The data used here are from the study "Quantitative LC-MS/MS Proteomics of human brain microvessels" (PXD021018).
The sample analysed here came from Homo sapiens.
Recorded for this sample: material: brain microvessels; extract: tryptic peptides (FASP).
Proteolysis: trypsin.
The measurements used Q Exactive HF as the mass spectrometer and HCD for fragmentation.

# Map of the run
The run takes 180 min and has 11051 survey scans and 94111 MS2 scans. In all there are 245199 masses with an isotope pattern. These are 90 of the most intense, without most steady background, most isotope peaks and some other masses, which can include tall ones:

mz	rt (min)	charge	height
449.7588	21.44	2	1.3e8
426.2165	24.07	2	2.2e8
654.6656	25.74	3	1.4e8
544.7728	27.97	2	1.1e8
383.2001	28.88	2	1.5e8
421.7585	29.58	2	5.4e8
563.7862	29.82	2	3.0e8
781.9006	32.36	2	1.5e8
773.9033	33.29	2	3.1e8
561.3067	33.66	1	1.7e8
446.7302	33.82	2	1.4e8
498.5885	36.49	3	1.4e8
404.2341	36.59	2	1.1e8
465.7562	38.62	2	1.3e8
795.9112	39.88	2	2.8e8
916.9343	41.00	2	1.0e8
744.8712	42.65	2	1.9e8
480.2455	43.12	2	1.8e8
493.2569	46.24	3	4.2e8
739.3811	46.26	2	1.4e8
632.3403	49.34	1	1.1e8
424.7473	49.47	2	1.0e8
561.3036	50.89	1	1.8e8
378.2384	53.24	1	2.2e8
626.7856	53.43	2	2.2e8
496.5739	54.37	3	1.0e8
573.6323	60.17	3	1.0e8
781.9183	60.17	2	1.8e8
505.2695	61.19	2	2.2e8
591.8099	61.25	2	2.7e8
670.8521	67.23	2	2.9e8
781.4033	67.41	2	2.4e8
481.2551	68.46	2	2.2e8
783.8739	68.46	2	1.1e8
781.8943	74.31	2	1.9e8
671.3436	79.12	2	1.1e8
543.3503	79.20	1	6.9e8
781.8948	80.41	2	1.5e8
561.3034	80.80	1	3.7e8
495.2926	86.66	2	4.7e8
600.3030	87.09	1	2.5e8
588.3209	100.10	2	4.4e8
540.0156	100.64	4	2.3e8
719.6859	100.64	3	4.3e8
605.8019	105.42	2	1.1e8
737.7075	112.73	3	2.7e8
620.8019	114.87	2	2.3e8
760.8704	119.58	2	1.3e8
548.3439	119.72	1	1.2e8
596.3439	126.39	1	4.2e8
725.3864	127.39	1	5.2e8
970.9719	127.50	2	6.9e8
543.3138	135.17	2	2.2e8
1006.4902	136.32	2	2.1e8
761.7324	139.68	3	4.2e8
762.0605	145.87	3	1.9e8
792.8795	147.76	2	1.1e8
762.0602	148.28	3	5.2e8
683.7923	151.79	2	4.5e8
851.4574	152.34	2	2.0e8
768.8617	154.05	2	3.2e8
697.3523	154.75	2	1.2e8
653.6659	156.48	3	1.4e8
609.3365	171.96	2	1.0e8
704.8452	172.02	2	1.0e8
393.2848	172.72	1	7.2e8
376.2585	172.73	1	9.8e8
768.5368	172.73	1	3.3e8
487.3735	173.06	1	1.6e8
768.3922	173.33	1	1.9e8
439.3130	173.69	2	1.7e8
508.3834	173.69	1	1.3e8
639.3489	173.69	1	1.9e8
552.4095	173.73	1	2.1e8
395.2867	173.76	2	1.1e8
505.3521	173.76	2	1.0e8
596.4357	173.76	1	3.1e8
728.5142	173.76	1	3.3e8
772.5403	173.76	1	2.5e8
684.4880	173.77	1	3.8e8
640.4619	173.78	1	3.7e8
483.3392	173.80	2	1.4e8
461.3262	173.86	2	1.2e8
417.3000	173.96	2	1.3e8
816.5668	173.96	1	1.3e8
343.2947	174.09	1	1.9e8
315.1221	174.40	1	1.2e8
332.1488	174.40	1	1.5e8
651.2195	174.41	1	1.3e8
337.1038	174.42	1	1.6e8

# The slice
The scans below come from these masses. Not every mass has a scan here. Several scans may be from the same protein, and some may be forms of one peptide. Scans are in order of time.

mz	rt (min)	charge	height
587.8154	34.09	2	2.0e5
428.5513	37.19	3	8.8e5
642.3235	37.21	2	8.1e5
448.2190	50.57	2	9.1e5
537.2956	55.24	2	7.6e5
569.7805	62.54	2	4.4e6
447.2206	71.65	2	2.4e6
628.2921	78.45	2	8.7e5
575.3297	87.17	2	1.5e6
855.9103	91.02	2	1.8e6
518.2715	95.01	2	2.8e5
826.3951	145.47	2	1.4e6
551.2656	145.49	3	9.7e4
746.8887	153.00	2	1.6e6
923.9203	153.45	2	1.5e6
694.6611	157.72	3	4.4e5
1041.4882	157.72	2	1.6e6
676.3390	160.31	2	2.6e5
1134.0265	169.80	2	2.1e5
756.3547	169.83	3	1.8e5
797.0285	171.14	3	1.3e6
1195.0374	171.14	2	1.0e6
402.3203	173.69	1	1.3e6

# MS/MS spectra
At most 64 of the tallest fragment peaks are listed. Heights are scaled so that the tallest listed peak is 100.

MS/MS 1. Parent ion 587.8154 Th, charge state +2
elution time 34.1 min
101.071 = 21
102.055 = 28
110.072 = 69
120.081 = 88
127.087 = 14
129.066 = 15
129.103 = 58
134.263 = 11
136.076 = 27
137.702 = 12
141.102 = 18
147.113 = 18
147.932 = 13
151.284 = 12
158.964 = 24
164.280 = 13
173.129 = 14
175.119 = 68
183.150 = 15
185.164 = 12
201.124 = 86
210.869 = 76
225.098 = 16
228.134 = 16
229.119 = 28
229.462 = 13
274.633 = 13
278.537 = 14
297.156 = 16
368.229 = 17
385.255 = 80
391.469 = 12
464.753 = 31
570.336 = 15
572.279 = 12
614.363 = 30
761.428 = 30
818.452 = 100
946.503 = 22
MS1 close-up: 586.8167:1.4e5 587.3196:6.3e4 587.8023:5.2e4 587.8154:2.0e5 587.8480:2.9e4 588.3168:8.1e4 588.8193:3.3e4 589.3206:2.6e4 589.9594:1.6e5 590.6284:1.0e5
Assigned peaks: {"175.119": "y1+", "385.255": "y3+", "614.363": "y5+", "761.428": "y6+", "818.452": "y7+", "946.503": "y8+", "229.119": "b2+", "368.229": "y3-NH3+", "464.753": "y8-H2O++", "201.124": "a2+", "101.071": "Q immonium", "102.055": "E immonium", "120.081": "F immonium"}
Rank 1: VEQGFTQPLR (99%)
Protein: Semaphorin-3B (SEMA3B, Q13214)

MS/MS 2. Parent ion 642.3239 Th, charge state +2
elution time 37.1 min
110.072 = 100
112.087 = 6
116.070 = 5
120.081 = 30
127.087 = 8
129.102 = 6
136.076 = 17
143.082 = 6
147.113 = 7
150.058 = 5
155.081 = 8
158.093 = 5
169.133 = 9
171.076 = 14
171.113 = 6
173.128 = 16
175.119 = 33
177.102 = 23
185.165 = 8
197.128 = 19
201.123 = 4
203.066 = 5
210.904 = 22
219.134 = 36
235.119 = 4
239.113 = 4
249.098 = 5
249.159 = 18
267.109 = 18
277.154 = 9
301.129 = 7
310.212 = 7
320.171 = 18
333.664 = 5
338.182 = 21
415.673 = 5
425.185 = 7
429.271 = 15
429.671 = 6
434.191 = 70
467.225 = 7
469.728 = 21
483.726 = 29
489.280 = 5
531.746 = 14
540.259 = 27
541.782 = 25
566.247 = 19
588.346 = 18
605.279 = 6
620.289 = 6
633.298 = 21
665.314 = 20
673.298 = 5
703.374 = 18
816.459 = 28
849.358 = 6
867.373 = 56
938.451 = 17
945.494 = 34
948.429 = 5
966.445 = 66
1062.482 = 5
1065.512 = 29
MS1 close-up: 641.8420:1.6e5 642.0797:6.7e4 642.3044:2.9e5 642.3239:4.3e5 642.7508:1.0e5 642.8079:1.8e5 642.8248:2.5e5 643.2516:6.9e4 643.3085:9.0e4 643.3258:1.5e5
Assigned peaks: {"219.134": "y2+", "566.247": "b5+", "665.314": "b6+", "867.373": "b8+", "434.191": "b8++", "966.445": "b9+", "483.726": "b9++", "1065.512": "b10+", "201.123": "y2-H2O+", "849.358": "b8-H2O+", "425.185": "b8-H2O++", "948.429": "b9-H2O+", "938.451": "a9+", "203.066": "int(SD)", "110.072": "H immonium", "120.081": "F immonium"}
Rank 1: GHSHFVSDVVIS (75%)
Protein: Small ribosomal subunit protein RACK1 (RACK1, P63244), if the peptide is right

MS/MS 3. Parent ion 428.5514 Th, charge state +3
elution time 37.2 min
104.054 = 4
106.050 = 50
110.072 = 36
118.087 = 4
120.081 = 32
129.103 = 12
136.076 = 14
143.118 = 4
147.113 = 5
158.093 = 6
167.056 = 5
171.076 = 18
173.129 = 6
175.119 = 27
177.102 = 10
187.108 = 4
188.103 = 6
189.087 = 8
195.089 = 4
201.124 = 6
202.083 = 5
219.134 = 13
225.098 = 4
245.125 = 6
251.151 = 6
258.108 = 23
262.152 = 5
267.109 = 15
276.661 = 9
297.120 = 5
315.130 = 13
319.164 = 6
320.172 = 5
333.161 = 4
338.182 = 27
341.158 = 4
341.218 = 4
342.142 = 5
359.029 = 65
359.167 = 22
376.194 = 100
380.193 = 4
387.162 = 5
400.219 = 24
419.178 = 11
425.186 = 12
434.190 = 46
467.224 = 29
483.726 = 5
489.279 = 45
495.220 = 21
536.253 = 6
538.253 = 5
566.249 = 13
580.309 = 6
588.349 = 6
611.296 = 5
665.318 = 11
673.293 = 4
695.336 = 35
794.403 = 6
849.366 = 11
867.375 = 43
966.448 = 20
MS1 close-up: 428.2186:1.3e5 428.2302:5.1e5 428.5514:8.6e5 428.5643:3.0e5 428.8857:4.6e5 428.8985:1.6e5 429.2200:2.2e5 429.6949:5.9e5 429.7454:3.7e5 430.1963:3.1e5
Assigned peaks: {"106.050": "y1+", "219.134": "y2+", "195.089": "b2+", "419.178": "b4+", "566.249": "b5+", "665.318": "b6+", "333.161": "b6++", "867.375": "b8+", "434.190": "b8++", "966.448": "b9+", "483.726": "b9++", "201.124": "y2-H2O+", "849.366": "b8-H2O+", "425.186": "b8-H2O++", "538.253": "a5+", "110.072": "H immonium", "120.081": "F immonium"}
Rank 1: GHSHFVSDVVIS (99%)
Protein: Small ribosomal subunit protein RACK1 (RACK1, P63244)

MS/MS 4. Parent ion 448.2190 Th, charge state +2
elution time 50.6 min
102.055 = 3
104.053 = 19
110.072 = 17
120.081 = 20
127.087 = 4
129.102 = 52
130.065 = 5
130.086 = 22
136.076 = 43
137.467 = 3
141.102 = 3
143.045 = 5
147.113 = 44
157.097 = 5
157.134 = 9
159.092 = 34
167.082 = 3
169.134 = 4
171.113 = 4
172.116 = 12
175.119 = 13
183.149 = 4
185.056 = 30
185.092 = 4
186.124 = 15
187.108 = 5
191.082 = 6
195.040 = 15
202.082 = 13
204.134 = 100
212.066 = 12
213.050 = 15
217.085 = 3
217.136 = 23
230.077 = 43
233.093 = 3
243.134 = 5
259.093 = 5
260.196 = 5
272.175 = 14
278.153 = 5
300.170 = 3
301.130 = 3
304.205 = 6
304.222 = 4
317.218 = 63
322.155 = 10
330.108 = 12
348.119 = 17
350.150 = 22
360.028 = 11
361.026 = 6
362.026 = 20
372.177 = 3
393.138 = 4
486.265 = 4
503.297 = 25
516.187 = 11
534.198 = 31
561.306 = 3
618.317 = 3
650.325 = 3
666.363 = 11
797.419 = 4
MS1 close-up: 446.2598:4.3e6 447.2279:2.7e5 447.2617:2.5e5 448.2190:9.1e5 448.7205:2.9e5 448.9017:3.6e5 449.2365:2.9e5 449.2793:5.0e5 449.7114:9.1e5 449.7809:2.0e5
Assigned peaks: {"147.113": "y1+", "204.134": "y2+", "317.218": "y3+", "503.297": "y4+", "666.363": "y5+", "230.077": "b2+", "393.138": "b3+", "129.102": "y1-H2O+", "130.086": "y1-NH3+", "186.124": "y2-H2O+", "187.108": "y2-NH3+", "212.066": "b2-H2O+", "213.050": "b2-NH3+", "202.082": "a2+", "171.113": "int(LG)", "272.175": "int(WL-CO)", "300.170": "int(WL)", "322.155": "int(YW-CO)", "350.150": "int(YW)", "136.076": "Y immonium", "159.092": "W immonium"}
Rank 1: DNYWLGK (99%)
Protein: Cytosolic non-specific dipeptidase (CNDP2, Q96KP4)

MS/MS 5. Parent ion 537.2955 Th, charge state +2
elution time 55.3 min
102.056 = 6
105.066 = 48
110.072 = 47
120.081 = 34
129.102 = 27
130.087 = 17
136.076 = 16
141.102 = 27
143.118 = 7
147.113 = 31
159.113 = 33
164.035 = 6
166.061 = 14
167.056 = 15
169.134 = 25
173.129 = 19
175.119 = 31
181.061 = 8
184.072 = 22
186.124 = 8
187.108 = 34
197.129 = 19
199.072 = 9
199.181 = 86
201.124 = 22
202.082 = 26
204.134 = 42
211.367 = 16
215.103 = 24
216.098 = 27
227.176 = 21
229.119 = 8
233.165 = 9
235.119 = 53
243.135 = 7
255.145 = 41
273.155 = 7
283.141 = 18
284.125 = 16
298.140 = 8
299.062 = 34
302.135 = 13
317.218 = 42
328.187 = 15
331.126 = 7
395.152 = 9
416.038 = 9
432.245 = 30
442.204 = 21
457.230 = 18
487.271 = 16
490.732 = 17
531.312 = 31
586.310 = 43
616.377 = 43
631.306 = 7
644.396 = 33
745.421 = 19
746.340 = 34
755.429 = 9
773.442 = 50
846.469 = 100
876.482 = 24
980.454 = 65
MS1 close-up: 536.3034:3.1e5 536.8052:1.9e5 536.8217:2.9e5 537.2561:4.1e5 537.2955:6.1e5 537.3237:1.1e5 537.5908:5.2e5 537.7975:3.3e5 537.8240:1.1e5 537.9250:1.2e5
Assigned peaks: {"147.113": "y1+", "204.134": "y2+", "317.218": "y3+", "432.245": "y4+", "531.312": "y5+", "644.396": "y6+", "773.442": "y7+", "202.082": "b3+", "129.102": "y1-H2O+", "130.087": "y1-NH3+", "186.124": "y2-H2O+", "187.108": "y2-NH3+", "755.429": "y7-H2O+", "184.072": "b3-H2O+", "283.141": "b4-H2O+", "328.187": "int(LVD)", "457.230": "int(ELVD)", "102.056": "E immonium"}
Rank 1: GGSVELVDIGK (99%)
Protein: Cytosolic non-specific dipeptidase (CNDP2, Q96KP4)

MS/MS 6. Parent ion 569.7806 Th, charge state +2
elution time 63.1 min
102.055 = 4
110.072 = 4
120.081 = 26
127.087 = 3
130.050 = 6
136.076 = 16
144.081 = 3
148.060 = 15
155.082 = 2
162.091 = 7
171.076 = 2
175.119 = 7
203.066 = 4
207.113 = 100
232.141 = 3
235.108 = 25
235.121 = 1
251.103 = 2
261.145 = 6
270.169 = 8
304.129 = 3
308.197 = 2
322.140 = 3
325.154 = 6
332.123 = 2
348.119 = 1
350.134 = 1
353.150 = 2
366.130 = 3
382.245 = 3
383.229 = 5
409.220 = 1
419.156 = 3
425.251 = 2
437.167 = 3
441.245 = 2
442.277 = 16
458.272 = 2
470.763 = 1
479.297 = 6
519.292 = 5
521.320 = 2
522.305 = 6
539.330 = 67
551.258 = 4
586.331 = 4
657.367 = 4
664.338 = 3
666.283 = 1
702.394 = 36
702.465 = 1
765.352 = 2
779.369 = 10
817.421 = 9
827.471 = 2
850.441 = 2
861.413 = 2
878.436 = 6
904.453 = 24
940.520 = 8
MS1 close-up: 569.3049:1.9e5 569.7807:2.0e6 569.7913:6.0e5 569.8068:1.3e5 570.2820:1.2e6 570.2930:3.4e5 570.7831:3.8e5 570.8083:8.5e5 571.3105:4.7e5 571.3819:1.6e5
Assigned peaks: {"175.119": "y1+", "232.141": "y2+", "442.277": "y4+", "539.330": "y5+", "270.169": "y5++", "702.394": "y6+", "817.421": "y7+", "904.453": "y8+", "235.108": "b2+", "322.140": "b3+", "437.167": "b4+", "425.251": "y4-NH3+", "522.305": "y5-NH3+", "304.129": "b3-H2O+", "419.156": "b4-H2O+", "207.113": "a2+", "203.066": "int(SD)", "308.197": "int(PPL)", "332.123": "int(FSD-H2O)", "348.119": "int(SDY-H2O)", "350.134": "int(FSD)", "366.130": "int(SDY)", "120.081": "F immonium", "136.076": "Y immonium"}
Rank 1: SFSDYPPLGR (99%)
Protein: Elongation factor 1-alpha 1 (EEF1A1, P68104) (or a close relative)

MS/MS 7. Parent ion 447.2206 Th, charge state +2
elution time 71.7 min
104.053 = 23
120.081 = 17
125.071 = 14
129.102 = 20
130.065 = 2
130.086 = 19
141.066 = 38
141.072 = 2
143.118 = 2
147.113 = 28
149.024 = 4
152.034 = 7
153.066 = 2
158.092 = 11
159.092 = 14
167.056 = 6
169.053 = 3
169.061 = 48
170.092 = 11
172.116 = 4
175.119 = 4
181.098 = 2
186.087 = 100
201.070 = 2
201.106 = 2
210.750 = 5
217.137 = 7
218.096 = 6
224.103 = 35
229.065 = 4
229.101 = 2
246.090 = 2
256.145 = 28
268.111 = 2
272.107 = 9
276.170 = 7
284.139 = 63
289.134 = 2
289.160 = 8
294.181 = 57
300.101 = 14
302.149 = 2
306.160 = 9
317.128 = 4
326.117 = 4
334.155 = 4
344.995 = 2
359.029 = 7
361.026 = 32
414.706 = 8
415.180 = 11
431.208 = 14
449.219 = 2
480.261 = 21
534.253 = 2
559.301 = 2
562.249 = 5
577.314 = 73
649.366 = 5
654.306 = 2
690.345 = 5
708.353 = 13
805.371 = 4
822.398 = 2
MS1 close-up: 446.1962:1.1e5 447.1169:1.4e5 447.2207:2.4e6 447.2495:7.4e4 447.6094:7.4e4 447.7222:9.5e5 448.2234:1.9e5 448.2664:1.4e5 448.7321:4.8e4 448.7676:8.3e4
Assigned peaks: {"147.113": "y1+", "294.181": "y2+", "480.261": "y3+", "577.314": "y4+", "289.160": "y4++", "708.353": "y5+", "822.398": "y6+", "186.087": "b2+", "317.128": "b3+", "129.102": "y1-H2O+", "130.086": "y1-NH3+", "276.170": "y2-H2O+", "559.301": "y4-H2O+", "805.371": "y6-NH3+", "169.061": "b2-NH3+", "300.101": "b3-NH3+", "158.092": "a2+", "289.134": "a3+", "201.106": "int(MP-CO)", "218.096": "int(NM-CO)", "229.101": "int(MP)", "246.090": "int(NM)", "256.145": "int(PW-CO)", "284.139": "int(PW)", "306.160": "int(WF-CO)", "334.155": "int(WF)", "415.180": "int(MPW)", "431.208": "int(PWF)", "562.249": "int(MPWF)", "104.053": "M immonium", "120.081": "F immonium", "159.092": "W immonium"}
Rank 1: ANMPWFK (99%)
Protein: Elongation factor 1-alpha 1 (EEF1A1, P68104) (or a close relative)

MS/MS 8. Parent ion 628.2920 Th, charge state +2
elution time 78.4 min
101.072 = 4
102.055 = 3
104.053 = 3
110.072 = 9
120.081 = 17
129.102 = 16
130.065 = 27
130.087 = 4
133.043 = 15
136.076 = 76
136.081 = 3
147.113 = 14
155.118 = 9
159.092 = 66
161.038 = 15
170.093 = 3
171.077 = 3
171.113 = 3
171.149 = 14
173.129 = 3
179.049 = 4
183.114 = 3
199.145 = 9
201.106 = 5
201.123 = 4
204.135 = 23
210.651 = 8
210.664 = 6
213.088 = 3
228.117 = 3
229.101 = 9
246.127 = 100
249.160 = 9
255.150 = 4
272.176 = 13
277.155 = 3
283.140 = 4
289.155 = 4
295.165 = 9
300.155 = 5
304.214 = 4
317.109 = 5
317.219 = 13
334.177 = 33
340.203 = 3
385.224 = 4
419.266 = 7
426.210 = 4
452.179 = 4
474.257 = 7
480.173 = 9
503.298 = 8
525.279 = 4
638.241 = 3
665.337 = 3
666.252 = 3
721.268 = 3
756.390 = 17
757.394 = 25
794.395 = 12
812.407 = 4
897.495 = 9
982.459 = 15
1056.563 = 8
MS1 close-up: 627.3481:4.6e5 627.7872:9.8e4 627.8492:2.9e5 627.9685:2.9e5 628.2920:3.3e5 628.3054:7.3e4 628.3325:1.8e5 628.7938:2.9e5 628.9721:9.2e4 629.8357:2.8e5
Compared with scan 4, this peptide measures about 360.15 Da heavier. Shared peaks include that scan's y1+, y2+, y3+ and y4+.
Assigned peaks: {"147.113": "y1+", "204.135": "y2+", "317.219": "y3+", "503.298": "y4+", "982.459": "y8+", "129.102": "y1-H2O+", "130.087": "y1-NH3+", "133.043": "a1+", "246.127": "a2+", "171.113": "int(LG)", "173.129": "int(IS-CO)", "183.114": "int(IS-H2O)", "201.123": "int(IS)", "317.109": "int(SDN)", "480.173": "int(SDNY)", "136.076": "Y immonium", "159.092": "W immonium"}
Rank 1: C[Carbamidomethyl]ISDNYWLGK (75%)
Protein: Cytosolic non-specific dipeptidase (CNDP2, Q96KP4), if the peptide is right

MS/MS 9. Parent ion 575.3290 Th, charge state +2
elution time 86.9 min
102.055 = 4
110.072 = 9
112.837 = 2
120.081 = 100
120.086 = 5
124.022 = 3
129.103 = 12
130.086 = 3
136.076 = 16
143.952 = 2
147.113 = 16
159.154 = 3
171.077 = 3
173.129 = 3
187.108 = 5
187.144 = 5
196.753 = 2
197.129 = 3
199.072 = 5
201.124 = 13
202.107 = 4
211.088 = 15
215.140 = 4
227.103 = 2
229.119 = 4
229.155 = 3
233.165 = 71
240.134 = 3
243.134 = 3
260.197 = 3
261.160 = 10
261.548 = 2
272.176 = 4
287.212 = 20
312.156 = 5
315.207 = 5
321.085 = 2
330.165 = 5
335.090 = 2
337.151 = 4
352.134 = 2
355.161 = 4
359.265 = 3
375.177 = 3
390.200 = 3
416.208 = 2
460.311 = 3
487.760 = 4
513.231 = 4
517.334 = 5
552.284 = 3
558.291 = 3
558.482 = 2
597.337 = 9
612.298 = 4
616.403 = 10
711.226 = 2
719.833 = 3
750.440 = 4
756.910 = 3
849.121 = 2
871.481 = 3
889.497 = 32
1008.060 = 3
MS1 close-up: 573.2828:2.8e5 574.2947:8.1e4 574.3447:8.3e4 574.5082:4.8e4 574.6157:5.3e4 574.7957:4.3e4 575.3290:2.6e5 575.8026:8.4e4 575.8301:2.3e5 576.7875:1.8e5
Assigned peaks: {"147.113": "y1+", "260.197": "y2+", "359.265": "y3+", "460.311": "y4+", "517.334": "y5+", "616.403": "y6+", "889.497": "y9+", "261.160": "b2+", "129.103": "y1-H2O+", "130.086": "y1-NH3+", "871.481": "y9-H2O+", "233.165": "a2+", "173.129": "int(TV-CO)", "201.124": "int(TV)", "120.081": "F immonium"}
Rank 1: FIGTDVGTVLK (99%)
Protein: Semaphorin-3B (SEMA3B, Q13214) (or a close relative)

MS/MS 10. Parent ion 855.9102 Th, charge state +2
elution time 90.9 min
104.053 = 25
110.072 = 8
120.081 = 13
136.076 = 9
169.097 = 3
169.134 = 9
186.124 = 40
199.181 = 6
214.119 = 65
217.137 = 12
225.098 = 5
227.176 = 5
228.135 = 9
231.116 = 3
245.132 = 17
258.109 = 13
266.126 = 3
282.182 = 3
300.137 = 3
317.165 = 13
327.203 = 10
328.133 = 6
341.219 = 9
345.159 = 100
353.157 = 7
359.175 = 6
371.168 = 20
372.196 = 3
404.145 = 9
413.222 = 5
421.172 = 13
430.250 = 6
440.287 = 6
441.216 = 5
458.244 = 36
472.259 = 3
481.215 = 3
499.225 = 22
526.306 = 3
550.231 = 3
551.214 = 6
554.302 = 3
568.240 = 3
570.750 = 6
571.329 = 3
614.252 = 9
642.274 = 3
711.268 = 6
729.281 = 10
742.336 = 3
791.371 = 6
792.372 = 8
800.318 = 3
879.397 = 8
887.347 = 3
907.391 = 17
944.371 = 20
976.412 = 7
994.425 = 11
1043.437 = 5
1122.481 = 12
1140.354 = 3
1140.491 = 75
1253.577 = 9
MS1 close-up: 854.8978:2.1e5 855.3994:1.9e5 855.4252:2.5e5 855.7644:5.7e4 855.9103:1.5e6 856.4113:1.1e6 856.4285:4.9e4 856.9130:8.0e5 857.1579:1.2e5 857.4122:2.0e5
Assigned peaks: {"371.168": "y3+", "499.225": "y5+", "614.252": "y6+", "729.281": "y7+", "800.318": "y8+", "887.347": "y9+", "944.371": "y10+", "1043.437": "y11+", "1140.491": "y12+", "570.750": "y12++", "1253.577": "y13+", "214.119": "b2+", "345.159": "b3+", "458.244": "b4+", "571.329": "b5+", "353.157": "y3-H2O+", "481.215": "y5-H2O+", "711.268": "y7-H2O+", "1122.481": "y12-H2O+", "328.133": "b3-NH3+", "441.216": "b4-NH3+", "554.302": "b5-NH3+", "186.124": "a2+", "317.165": "a3+", "430.250": "a4+", "199.181": "int(LL-CO)", "217.137": "int(ML-CO)", "225.098": "int(HS)", "227.176": "int(LL)", "231.116": "int(VM)", "245.132": "int(ML)", "266.126": "int(GAH)", "104.053": "M immonium", "110.072": "H immonium"}
Rank 1: NVMLLPVGSADDGAHSQ (99%)
Protein: Cytosolic non-specific dipeptidase (CNDP2, Q96KP4)

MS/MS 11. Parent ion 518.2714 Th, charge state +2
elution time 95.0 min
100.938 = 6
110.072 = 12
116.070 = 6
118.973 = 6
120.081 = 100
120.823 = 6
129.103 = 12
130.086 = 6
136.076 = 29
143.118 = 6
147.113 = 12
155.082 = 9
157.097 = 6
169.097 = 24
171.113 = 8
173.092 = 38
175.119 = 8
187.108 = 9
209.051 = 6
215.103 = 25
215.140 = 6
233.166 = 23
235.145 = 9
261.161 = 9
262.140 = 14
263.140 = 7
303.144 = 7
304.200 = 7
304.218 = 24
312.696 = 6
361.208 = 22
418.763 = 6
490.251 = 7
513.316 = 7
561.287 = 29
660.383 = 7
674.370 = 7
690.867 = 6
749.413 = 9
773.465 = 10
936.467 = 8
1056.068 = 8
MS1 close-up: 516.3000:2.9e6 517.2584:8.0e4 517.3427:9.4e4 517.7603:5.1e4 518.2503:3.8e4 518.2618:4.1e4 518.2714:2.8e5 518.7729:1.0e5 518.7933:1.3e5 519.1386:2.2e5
Assigned peaks: {"147.113": "y1+", "262.140": "y2+", "361.208": "y3+", "490.251": "y4+", "561.287": "y5+", "674.370": "y6+", "936.467": "y8+", "215.103": "b2+", "129.103": "y1-H2O+", "130.086": "y1-NH3+", "187.108": "a2+", "233.166": "int(FL-CO)", "261.161": "int(FL)", "120.081": "F immonium"}
Rank 1: VDFLAEVDK (99%)
Protein: Protein VAC14 homolog (VAC14, Q08AM6)

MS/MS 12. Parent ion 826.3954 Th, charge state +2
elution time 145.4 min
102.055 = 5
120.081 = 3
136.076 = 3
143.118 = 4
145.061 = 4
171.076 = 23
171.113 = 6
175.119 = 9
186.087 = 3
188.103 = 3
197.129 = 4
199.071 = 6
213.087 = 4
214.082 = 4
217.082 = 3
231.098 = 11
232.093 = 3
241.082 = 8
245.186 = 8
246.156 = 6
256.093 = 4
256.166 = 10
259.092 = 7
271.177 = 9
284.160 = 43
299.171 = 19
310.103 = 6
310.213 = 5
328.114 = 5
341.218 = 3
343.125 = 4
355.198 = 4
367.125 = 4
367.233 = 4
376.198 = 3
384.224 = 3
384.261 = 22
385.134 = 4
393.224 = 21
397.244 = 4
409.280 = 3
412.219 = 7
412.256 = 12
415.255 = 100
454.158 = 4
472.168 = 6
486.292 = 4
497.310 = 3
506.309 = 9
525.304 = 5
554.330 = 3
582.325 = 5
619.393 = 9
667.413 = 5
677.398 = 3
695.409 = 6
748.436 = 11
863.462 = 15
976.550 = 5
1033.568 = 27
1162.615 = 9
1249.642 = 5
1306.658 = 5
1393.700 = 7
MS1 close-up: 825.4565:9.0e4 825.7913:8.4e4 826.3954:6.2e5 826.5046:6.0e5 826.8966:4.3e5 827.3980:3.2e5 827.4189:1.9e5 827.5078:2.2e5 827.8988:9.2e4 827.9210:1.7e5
Assigned peaks: {"175.119": "y1+", "246.156": "y2+", "393.224": "y3+", "506.309": "y4+", "619.393": "y5+", "748.436": "y6+", "863.462": "y7+", "976.550": "y8+", "1033.568": "y9+", "1162.615": "y10+", "1249.642": "y11+", "1306.658": "y12+", "1393.700": "y13+", "259.092": "b2+", "376.198": "y3-NH3+", "241.082": "b2-H2O+", "328.114": "b3-H2O+", "385.134": "b4-H2O+", "472.168": "b5-H2O+", "102.055": "a1+", "231.098": "a2+", "214.082": "int(SGS-H2O)", "232.093": "int(SGS)", "120.081": "F immonium"}
Rank 1: EESGSEGLDELIFAR (99%)
Protein: Cytosolic non-specific dipeptidase (CNDP2, Q96KP4)

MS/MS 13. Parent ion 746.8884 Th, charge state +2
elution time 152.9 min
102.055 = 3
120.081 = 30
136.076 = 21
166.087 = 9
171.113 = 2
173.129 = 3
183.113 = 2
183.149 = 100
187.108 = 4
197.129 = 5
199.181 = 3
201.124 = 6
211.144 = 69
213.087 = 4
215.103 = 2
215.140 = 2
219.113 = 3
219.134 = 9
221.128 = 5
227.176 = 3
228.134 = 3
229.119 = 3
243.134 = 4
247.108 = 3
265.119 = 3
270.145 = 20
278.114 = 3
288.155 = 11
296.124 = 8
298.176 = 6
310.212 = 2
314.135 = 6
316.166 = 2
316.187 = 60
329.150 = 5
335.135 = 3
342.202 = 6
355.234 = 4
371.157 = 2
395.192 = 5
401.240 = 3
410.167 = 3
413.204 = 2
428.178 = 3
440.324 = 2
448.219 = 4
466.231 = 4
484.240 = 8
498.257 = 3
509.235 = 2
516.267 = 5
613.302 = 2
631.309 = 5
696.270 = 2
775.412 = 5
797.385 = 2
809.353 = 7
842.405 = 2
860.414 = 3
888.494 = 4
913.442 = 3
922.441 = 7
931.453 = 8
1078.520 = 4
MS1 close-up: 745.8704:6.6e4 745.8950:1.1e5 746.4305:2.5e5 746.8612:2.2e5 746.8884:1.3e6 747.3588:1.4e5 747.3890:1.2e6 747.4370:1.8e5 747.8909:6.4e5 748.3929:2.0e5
Assigned peaks: {"219.134": "y2+", "316.187": "y3+", "171.113": "b2+", "448.219": "b4+", "860.414": "b8+", "931.453": "b9+", "1078.520": "b10+", "201.124": "y2-H2O+", "298.176": "y3-H2O+", "316.166": "b3-H2O+", "842.405": "b8-H2O+", "913.442": "b9-H2O+", "296.124": "int(PDT-H2O)", "310.212": "int(VPI)", "314.135": "int(PDT)", "335.135": "int(GYN)", "413.204": "int(PDTV)", "428.178": "int(NPDT)", "484.240": "int(PDTVA)", "631.309": "int(PDTVAF)", "120.081": "F immonium", "136.076": "Y immonium"}
Rank 1: IGYNPDTVAFVPIS (99%)
Protein: Elongation factor 1-alpha 1 (EEF1A1, P68104) (or a close relative)

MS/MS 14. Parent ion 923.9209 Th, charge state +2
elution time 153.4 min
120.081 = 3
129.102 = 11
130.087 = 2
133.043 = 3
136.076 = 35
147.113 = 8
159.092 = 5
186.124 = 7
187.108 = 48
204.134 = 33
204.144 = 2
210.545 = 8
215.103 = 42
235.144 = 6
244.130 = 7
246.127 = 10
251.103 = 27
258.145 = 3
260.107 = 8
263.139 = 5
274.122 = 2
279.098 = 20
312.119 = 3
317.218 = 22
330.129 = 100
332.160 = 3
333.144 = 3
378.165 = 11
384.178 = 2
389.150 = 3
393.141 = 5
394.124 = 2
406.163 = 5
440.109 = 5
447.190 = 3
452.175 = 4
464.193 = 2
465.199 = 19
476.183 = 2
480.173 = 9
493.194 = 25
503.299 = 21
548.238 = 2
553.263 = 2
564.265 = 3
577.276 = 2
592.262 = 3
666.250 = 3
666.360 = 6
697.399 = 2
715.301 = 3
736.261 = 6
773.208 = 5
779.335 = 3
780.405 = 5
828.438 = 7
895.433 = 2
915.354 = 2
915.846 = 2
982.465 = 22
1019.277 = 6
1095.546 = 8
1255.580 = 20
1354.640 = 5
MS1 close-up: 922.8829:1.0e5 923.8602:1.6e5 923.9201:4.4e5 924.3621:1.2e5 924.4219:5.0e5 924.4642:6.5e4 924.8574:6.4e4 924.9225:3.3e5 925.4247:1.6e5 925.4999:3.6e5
Compared with scan 4, this peptide measures about 951.40 Da heavier. Recurring here: that scan's y1+, y2+, y3+, y4+ and y5+.
Assigned peaks: {"147.113": "y1+", "204.134": "y2+", "317.218": "y3+", "503.299": "y4+", "666.360": "y5+", "780.405": "y6+", "895.433": "y7+", "982.465": "y8+", "1095.546": "y9+", "1255.580": "y10+", "1354.640": "y11+", "215.103": "b2+", "330.129": "b3+", "493.194": "b4+", "592.262": "b5+", "129.102": "y1-H2O+", "130.087": "y1-NH3+", "186.124": "y2-H2O+", "312.119": "b3-H2O+", "187.108": "a2+", "465.199": "a4+", "564.265": "a5+", "235.144": "int(YV-CO)", "246.127": "int(C[Carbamidomethyl]I-CO)", "251.103": "int(DY-CO)", "260.107": "int(VC[Carbamidomethyl])", "263.139": "int(YV)", "274.122": "int(C[Carbamidomethyl]I)", "279.098": "int(DY)", "378.165": "int(VDY)", "393.141": "int(DNY)", "464.193": "int(NYW)", "476.183": "int(C[Carbamidomethyl]ISD)", "480.173": "int(SDNY)", "577.276": "int(NYWL)", "133.043": "C(cam) immonium", "136.076": "Y immonium", "159.092": "W immonium"}
Rank 1: DVDYVC[Carbamidomethyl]ISDNYWLGK (99%)
Protein: Cytosolic non-specific dipeptidase (CNDP2, Q96KP4)

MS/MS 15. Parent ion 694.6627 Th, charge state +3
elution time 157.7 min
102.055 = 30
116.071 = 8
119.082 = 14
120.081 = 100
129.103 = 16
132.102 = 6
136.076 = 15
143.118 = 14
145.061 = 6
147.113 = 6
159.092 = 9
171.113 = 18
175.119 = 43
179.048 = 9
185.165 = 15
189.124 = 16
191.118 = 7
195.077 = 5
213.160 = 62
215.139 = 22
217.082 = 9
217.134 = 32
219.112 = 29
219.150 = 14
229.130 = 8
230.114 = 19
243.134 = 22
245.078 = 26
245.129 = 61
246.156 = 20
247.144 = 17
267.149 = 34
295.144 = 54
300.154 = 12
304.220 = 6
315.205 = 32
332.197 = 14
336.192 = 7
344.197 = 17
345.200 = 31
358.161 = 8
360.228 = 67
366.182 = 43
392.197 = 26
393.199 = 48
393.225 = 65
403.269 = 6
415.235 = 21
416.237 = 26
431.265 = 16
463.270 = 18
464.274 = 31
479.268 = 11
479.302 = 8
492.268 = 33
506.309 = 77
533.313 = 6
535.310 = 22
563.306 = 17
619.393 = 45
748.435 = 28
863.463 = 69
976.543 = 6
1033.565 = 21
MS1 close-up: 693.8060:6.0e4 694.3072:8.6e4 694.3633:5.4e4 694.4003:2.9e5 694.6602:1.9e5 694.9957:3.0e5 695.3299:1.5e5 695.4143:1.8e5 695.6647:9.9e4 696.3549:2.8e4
Relative to scan 12, this peptide measures about 430.19 Da heavier. The peaks in common include scan 12's y2+, y3+, y4+, y5+, y6+, y7+, y8+ and y9+.
Assigned peaks: {"175.119": "y1+", "246.156": "y2+", "393.225": "y3+", "506.309": "y4+", "619.393": "y5+", "748.435": "y6+", "863.463": "y7+", "976.543": "y8+", "1033.565": "y9+", "243.134": "b2+", "300.154": "b3+", "229.130": "y2-NH3+", "215.139": "a2+", "332.197": "int(IFA)", "358.161": "int(LDE)", "102.055": "E immonium", "120.081": "F immonium"}
Rank 1: LEGMEESGSEGLDELIFAR (99%)
Protein: Cytosolic non-specific dipeptidase (CNDP2, Q96KP4)

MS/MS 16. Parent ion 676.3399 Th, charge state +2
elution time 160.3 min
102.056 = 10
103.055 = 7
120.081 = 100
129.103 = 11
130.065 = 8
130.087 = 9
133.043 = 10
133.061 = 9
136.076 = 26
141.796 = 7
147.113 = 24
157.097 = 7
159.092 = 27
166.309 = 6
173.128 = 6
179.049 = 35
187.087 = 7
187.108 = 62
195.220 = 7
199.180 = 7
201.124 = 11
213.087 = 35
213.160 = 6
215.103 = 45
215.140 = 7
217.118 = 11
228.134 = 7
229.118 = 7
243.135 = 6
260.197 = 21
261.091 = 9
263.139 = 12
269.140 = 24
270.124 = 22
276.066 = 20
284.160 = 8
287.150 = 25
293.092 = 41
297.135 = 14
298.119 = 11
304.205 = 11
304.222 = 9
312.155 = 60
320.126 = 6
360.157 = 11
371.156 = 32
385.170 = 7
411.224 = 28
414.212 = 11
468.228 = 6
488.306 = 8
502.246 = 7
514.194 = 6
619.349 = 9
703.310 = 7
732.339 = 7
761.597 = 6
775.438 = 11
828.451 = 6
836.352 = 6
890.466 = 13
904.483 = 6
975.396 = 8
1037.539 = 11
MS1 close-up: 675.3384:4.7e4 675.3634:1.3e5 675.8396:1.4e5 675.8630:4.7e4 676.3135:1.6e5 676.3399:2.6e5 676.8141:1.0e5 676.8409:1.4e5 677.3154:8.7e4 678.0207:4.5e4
Assigned peaks: {"147.113": "y1+", "260.197": "y2+", "488.306": "y4+", "619.349": "y5+", "775.438": "y7+", "890.466": "y8+", "1037.539": "y9+", "129.103": "y1-H2O+", "130.087": "y1-NH3+", "297.135": "b2-H2O+", "298.119": "b2-NH3+", "975.396": "b8-H2O+", "287.150": "a2+", "320.126": "int(FDG)", "360.157": "int(VME)", "102.056": "E immonium", "120.081": "F immonium", "159.092": "W immonium"}
Rank 1: QWFDGVMEVLK (99%)
Protein: Signal transducer and activator of transcription 5A (STAT5A, P42229) (or a close relative)

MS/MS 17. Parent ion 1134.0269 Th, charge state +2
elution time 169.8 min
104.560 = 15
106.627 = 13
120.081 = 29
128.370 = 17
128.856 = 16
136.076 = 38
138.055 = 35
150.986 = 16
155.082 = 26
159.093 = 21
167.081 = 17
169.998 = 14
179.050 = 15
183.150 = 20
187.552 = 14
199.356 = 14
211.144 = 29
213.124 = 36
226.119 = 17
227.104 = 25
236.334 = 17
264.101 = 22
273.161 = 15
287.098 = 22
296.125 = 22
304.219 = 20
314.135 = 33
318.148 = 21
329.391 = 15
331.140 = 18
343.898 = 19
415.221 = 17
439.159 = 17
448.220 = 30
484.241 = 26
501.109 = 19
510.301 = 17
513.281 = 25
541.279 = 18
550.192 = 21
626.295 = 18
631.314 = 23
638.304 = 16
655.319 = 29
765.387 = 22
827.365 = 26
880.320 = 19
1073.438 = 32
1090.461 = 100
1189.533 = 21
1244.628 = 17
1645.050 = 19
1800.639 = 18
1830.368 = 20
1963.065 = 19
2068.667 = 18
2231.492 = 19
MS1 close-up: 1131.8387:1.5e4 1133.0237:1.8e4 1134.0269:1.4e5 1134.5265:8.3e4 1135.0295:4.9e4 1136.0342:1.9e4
Assigned peaks: {"264.101": "y2+", "550.192": "y5+", "880.320": "y8+", "1090.461": "y10+", "1189.533": "y11+", "448.220": "b4+", "1073.438": "y10-NH3+", "287.098": "int(NGD)", "296.125": "int(PDT-H2O)", "314.135": "int(PDT)", "331.140": "int(SGW)", "484.241": "int(PDTVA)", "541.279": "int(PISGW)", "655.319": "int(PISGWN)", "120.081": "F immonium", "136.076": "Y immonium", "159.093": "W immonium"}
Rank 1: IGYNPDTVAFVPISGWNGDNM (90%)
Protein: Elongation factor 1-alpha 1 (EEF1A1, P68104) (or a close relative)

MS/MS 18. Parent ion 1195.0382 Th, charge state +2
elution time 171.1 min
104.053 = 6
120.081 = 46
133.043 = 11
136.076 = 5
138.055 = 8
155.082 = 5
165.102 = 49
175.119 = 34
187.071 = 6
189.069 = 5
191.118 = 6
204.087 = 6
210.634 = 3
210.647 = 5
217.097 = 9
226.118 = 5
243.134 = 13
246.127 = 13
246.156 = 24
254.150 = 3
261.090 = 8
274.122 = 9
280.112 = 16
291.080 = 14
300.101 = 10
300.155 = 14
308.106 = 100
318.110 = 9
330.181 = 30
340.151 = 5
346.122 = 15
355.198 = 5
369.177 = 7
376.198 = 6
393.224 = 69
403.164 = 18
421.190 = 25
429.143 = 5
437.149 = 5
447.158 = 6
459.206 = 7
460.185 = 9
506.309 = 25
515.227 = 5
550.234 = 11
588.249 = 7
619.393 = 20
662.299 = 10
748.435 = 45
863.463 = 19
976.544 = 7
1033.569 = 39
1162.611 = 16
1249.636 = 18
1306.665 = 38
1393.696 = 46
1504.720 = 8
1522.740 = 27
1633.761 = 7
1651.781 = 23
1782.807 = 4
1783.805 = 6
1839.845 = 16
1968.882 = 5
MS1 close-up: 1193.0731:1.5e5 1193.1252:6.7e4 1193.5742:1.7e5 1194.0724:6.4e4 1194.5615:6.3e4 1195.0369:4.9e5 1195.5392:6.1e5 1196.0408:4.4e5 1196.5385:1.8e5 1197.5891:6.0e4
Compared with scan 15, the neutral mass is about 307.10 Da heavier. Recurring here: scan 15's y2+, y3+, y4+, y5+, y6+, y7+, y8+ and y9+. Moved by the same mass: scan 15's b2+ to 550.234 (b4+ here).
Assigned peaks: {"175.119": "y1+", "246.156": "y2+", "393.224": "y3+", "506.309": "y4+", "619.393": "y5+", "748.435": "y6+", "863.463": "y7+", "976.544": "y8+", "1033.569": "y9+", "1162.611": "y10+", "1249.636": "y11+", "1306.665": "y12+", "1393.696": "y13+", "1522.740": "y14+", "1651.781": "y15+", "1782.807": "y16+", "1839.845": "y17+", "1968.882": "y18+", "308.106": "b2+", "421.190": "b3+", "550.234": "b4+", "376.198": "y3-NH3+", "1504.720": "y14-H2O+", "1633.761": "y15-H2O+", "280.112": "a2+", "187.071": "int(EG)", "189.069": "int(GM)", "243.134": "int(LE)", "246.127": "int(C[Carbamidomethyl]L-CO)", "261.090": "int(ME)", "274.122": "int(C[Carbamidomethyl]L)", "300.101": "int(EGM-H2O)", "300.155": "int(LEG)", "318.110": "int(EGM)", "346.122": "int(EES)", "403.164": "int(C[Carbamidomethyl]LE)", "447.158": "int(EGME)", "460.185": "int(C[Carbamidomethyl]LEG)", "104.053": "M immonium", "120.081": "F immonium", "133.043": "C(cam) immonium", "1783.805": "y16+ 13C"}
Rank 1: FC[Carbamidomethyl]LEGMEESGSEGLDELIFAR (99%)
Protein: Cytosolic non-specific dipeptidase (CNDP2, Q96KP4)

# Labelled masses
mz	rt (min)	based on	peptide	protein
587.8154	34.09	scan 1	VEQGFTQPLR	SEMA3B
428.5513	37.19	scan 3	GHSHFVSDVVIS	RACK1
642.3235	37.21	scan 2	GHSHFVSDVVIS (uncertain)	RACK1, if the peptide is right
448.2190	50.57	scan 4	DNYWLGK	CNDP2
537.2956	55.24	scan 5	GGSVELVDIGK	CNDP2
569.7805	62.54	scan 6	SFSDYPPLGR	EEF1A1 (or a close relative)
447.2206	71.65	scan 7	ANMPWFK	EEF1A1 (or a close relative)
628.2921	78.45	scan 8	C[Carbamidomethyl]ISDNYWLGK (uncertain)	CNDP2, if the peptide is right
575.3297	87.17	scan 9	FIGTDVGTVLK	SEMA3B (or a close relative)
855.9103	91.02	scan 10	NVMLLPVGSADDGAHSQ	CNDP2
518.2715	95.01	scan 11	VDFLAEVDK	VAC14
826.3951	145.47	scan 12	EESGSEGLDELIFAR	CNDP2
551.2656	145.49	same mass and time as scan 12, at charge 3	EESGSEGLDELIFAR	CNDP2
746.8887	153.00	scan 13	IGYNPDTVAFVPIS	EEF1A1 (or a close relative)
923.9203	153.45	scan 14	DVDYVC[Carbamidomethyl]ISDNYWLGK	CNDP2
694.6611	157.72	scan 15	LEGMEESGSEGLDELIFAR	CNDP2
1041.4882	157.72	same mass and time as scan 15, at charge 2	LEGMEESGSEGLDELIFAR	CNDP2
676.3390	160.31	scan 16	QWFDGVMEVLK	STAT5A (or a close relative)
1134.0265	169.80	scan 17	IGYNPDTVAFVPISGWNGDNM	EEF1A1 (or a close relative)
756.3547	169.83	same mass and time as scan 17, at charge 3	IGYNPDTVAFVPISGWNGDNM	EEF1A1 (or a close relative)
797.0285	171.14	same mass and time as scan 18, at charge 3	FC[Carbamidomethyl]LEGMEESGSEGLDELIFAR	CNDP2
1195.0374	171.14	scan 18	FC[Carbamidomethyl]LEGMEESGSEGLDELIFAR	CNDP2
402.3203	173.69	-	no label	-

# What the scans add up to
- Scans 1 and 9: 2 peptides of Semaphorin-3B (SEMA3B, Q13214). These scans cover residues 449-459 and 647-656 of its 749 residues. 1 of the peptides could also come from a close relative.
- Scans 4, 5, 10, 12, 14, 15 and 18: 7 peptides of Cytosolic non-specific dipeptidase (CNDP2, Q96KP4). These scans cover residues 56-66, 160-180, 187-201 and 431-447 of its 475 residues. Scan 8 may belong here too.
- Scans 6, 7, 13 and 17: 4 peptides of Elongation factor 1-alpha 1 (EEF1A1, P68104). These scans cover residues 181-201, 206-212 and 414-423 of its 462 residues. Each could also come from a close relative.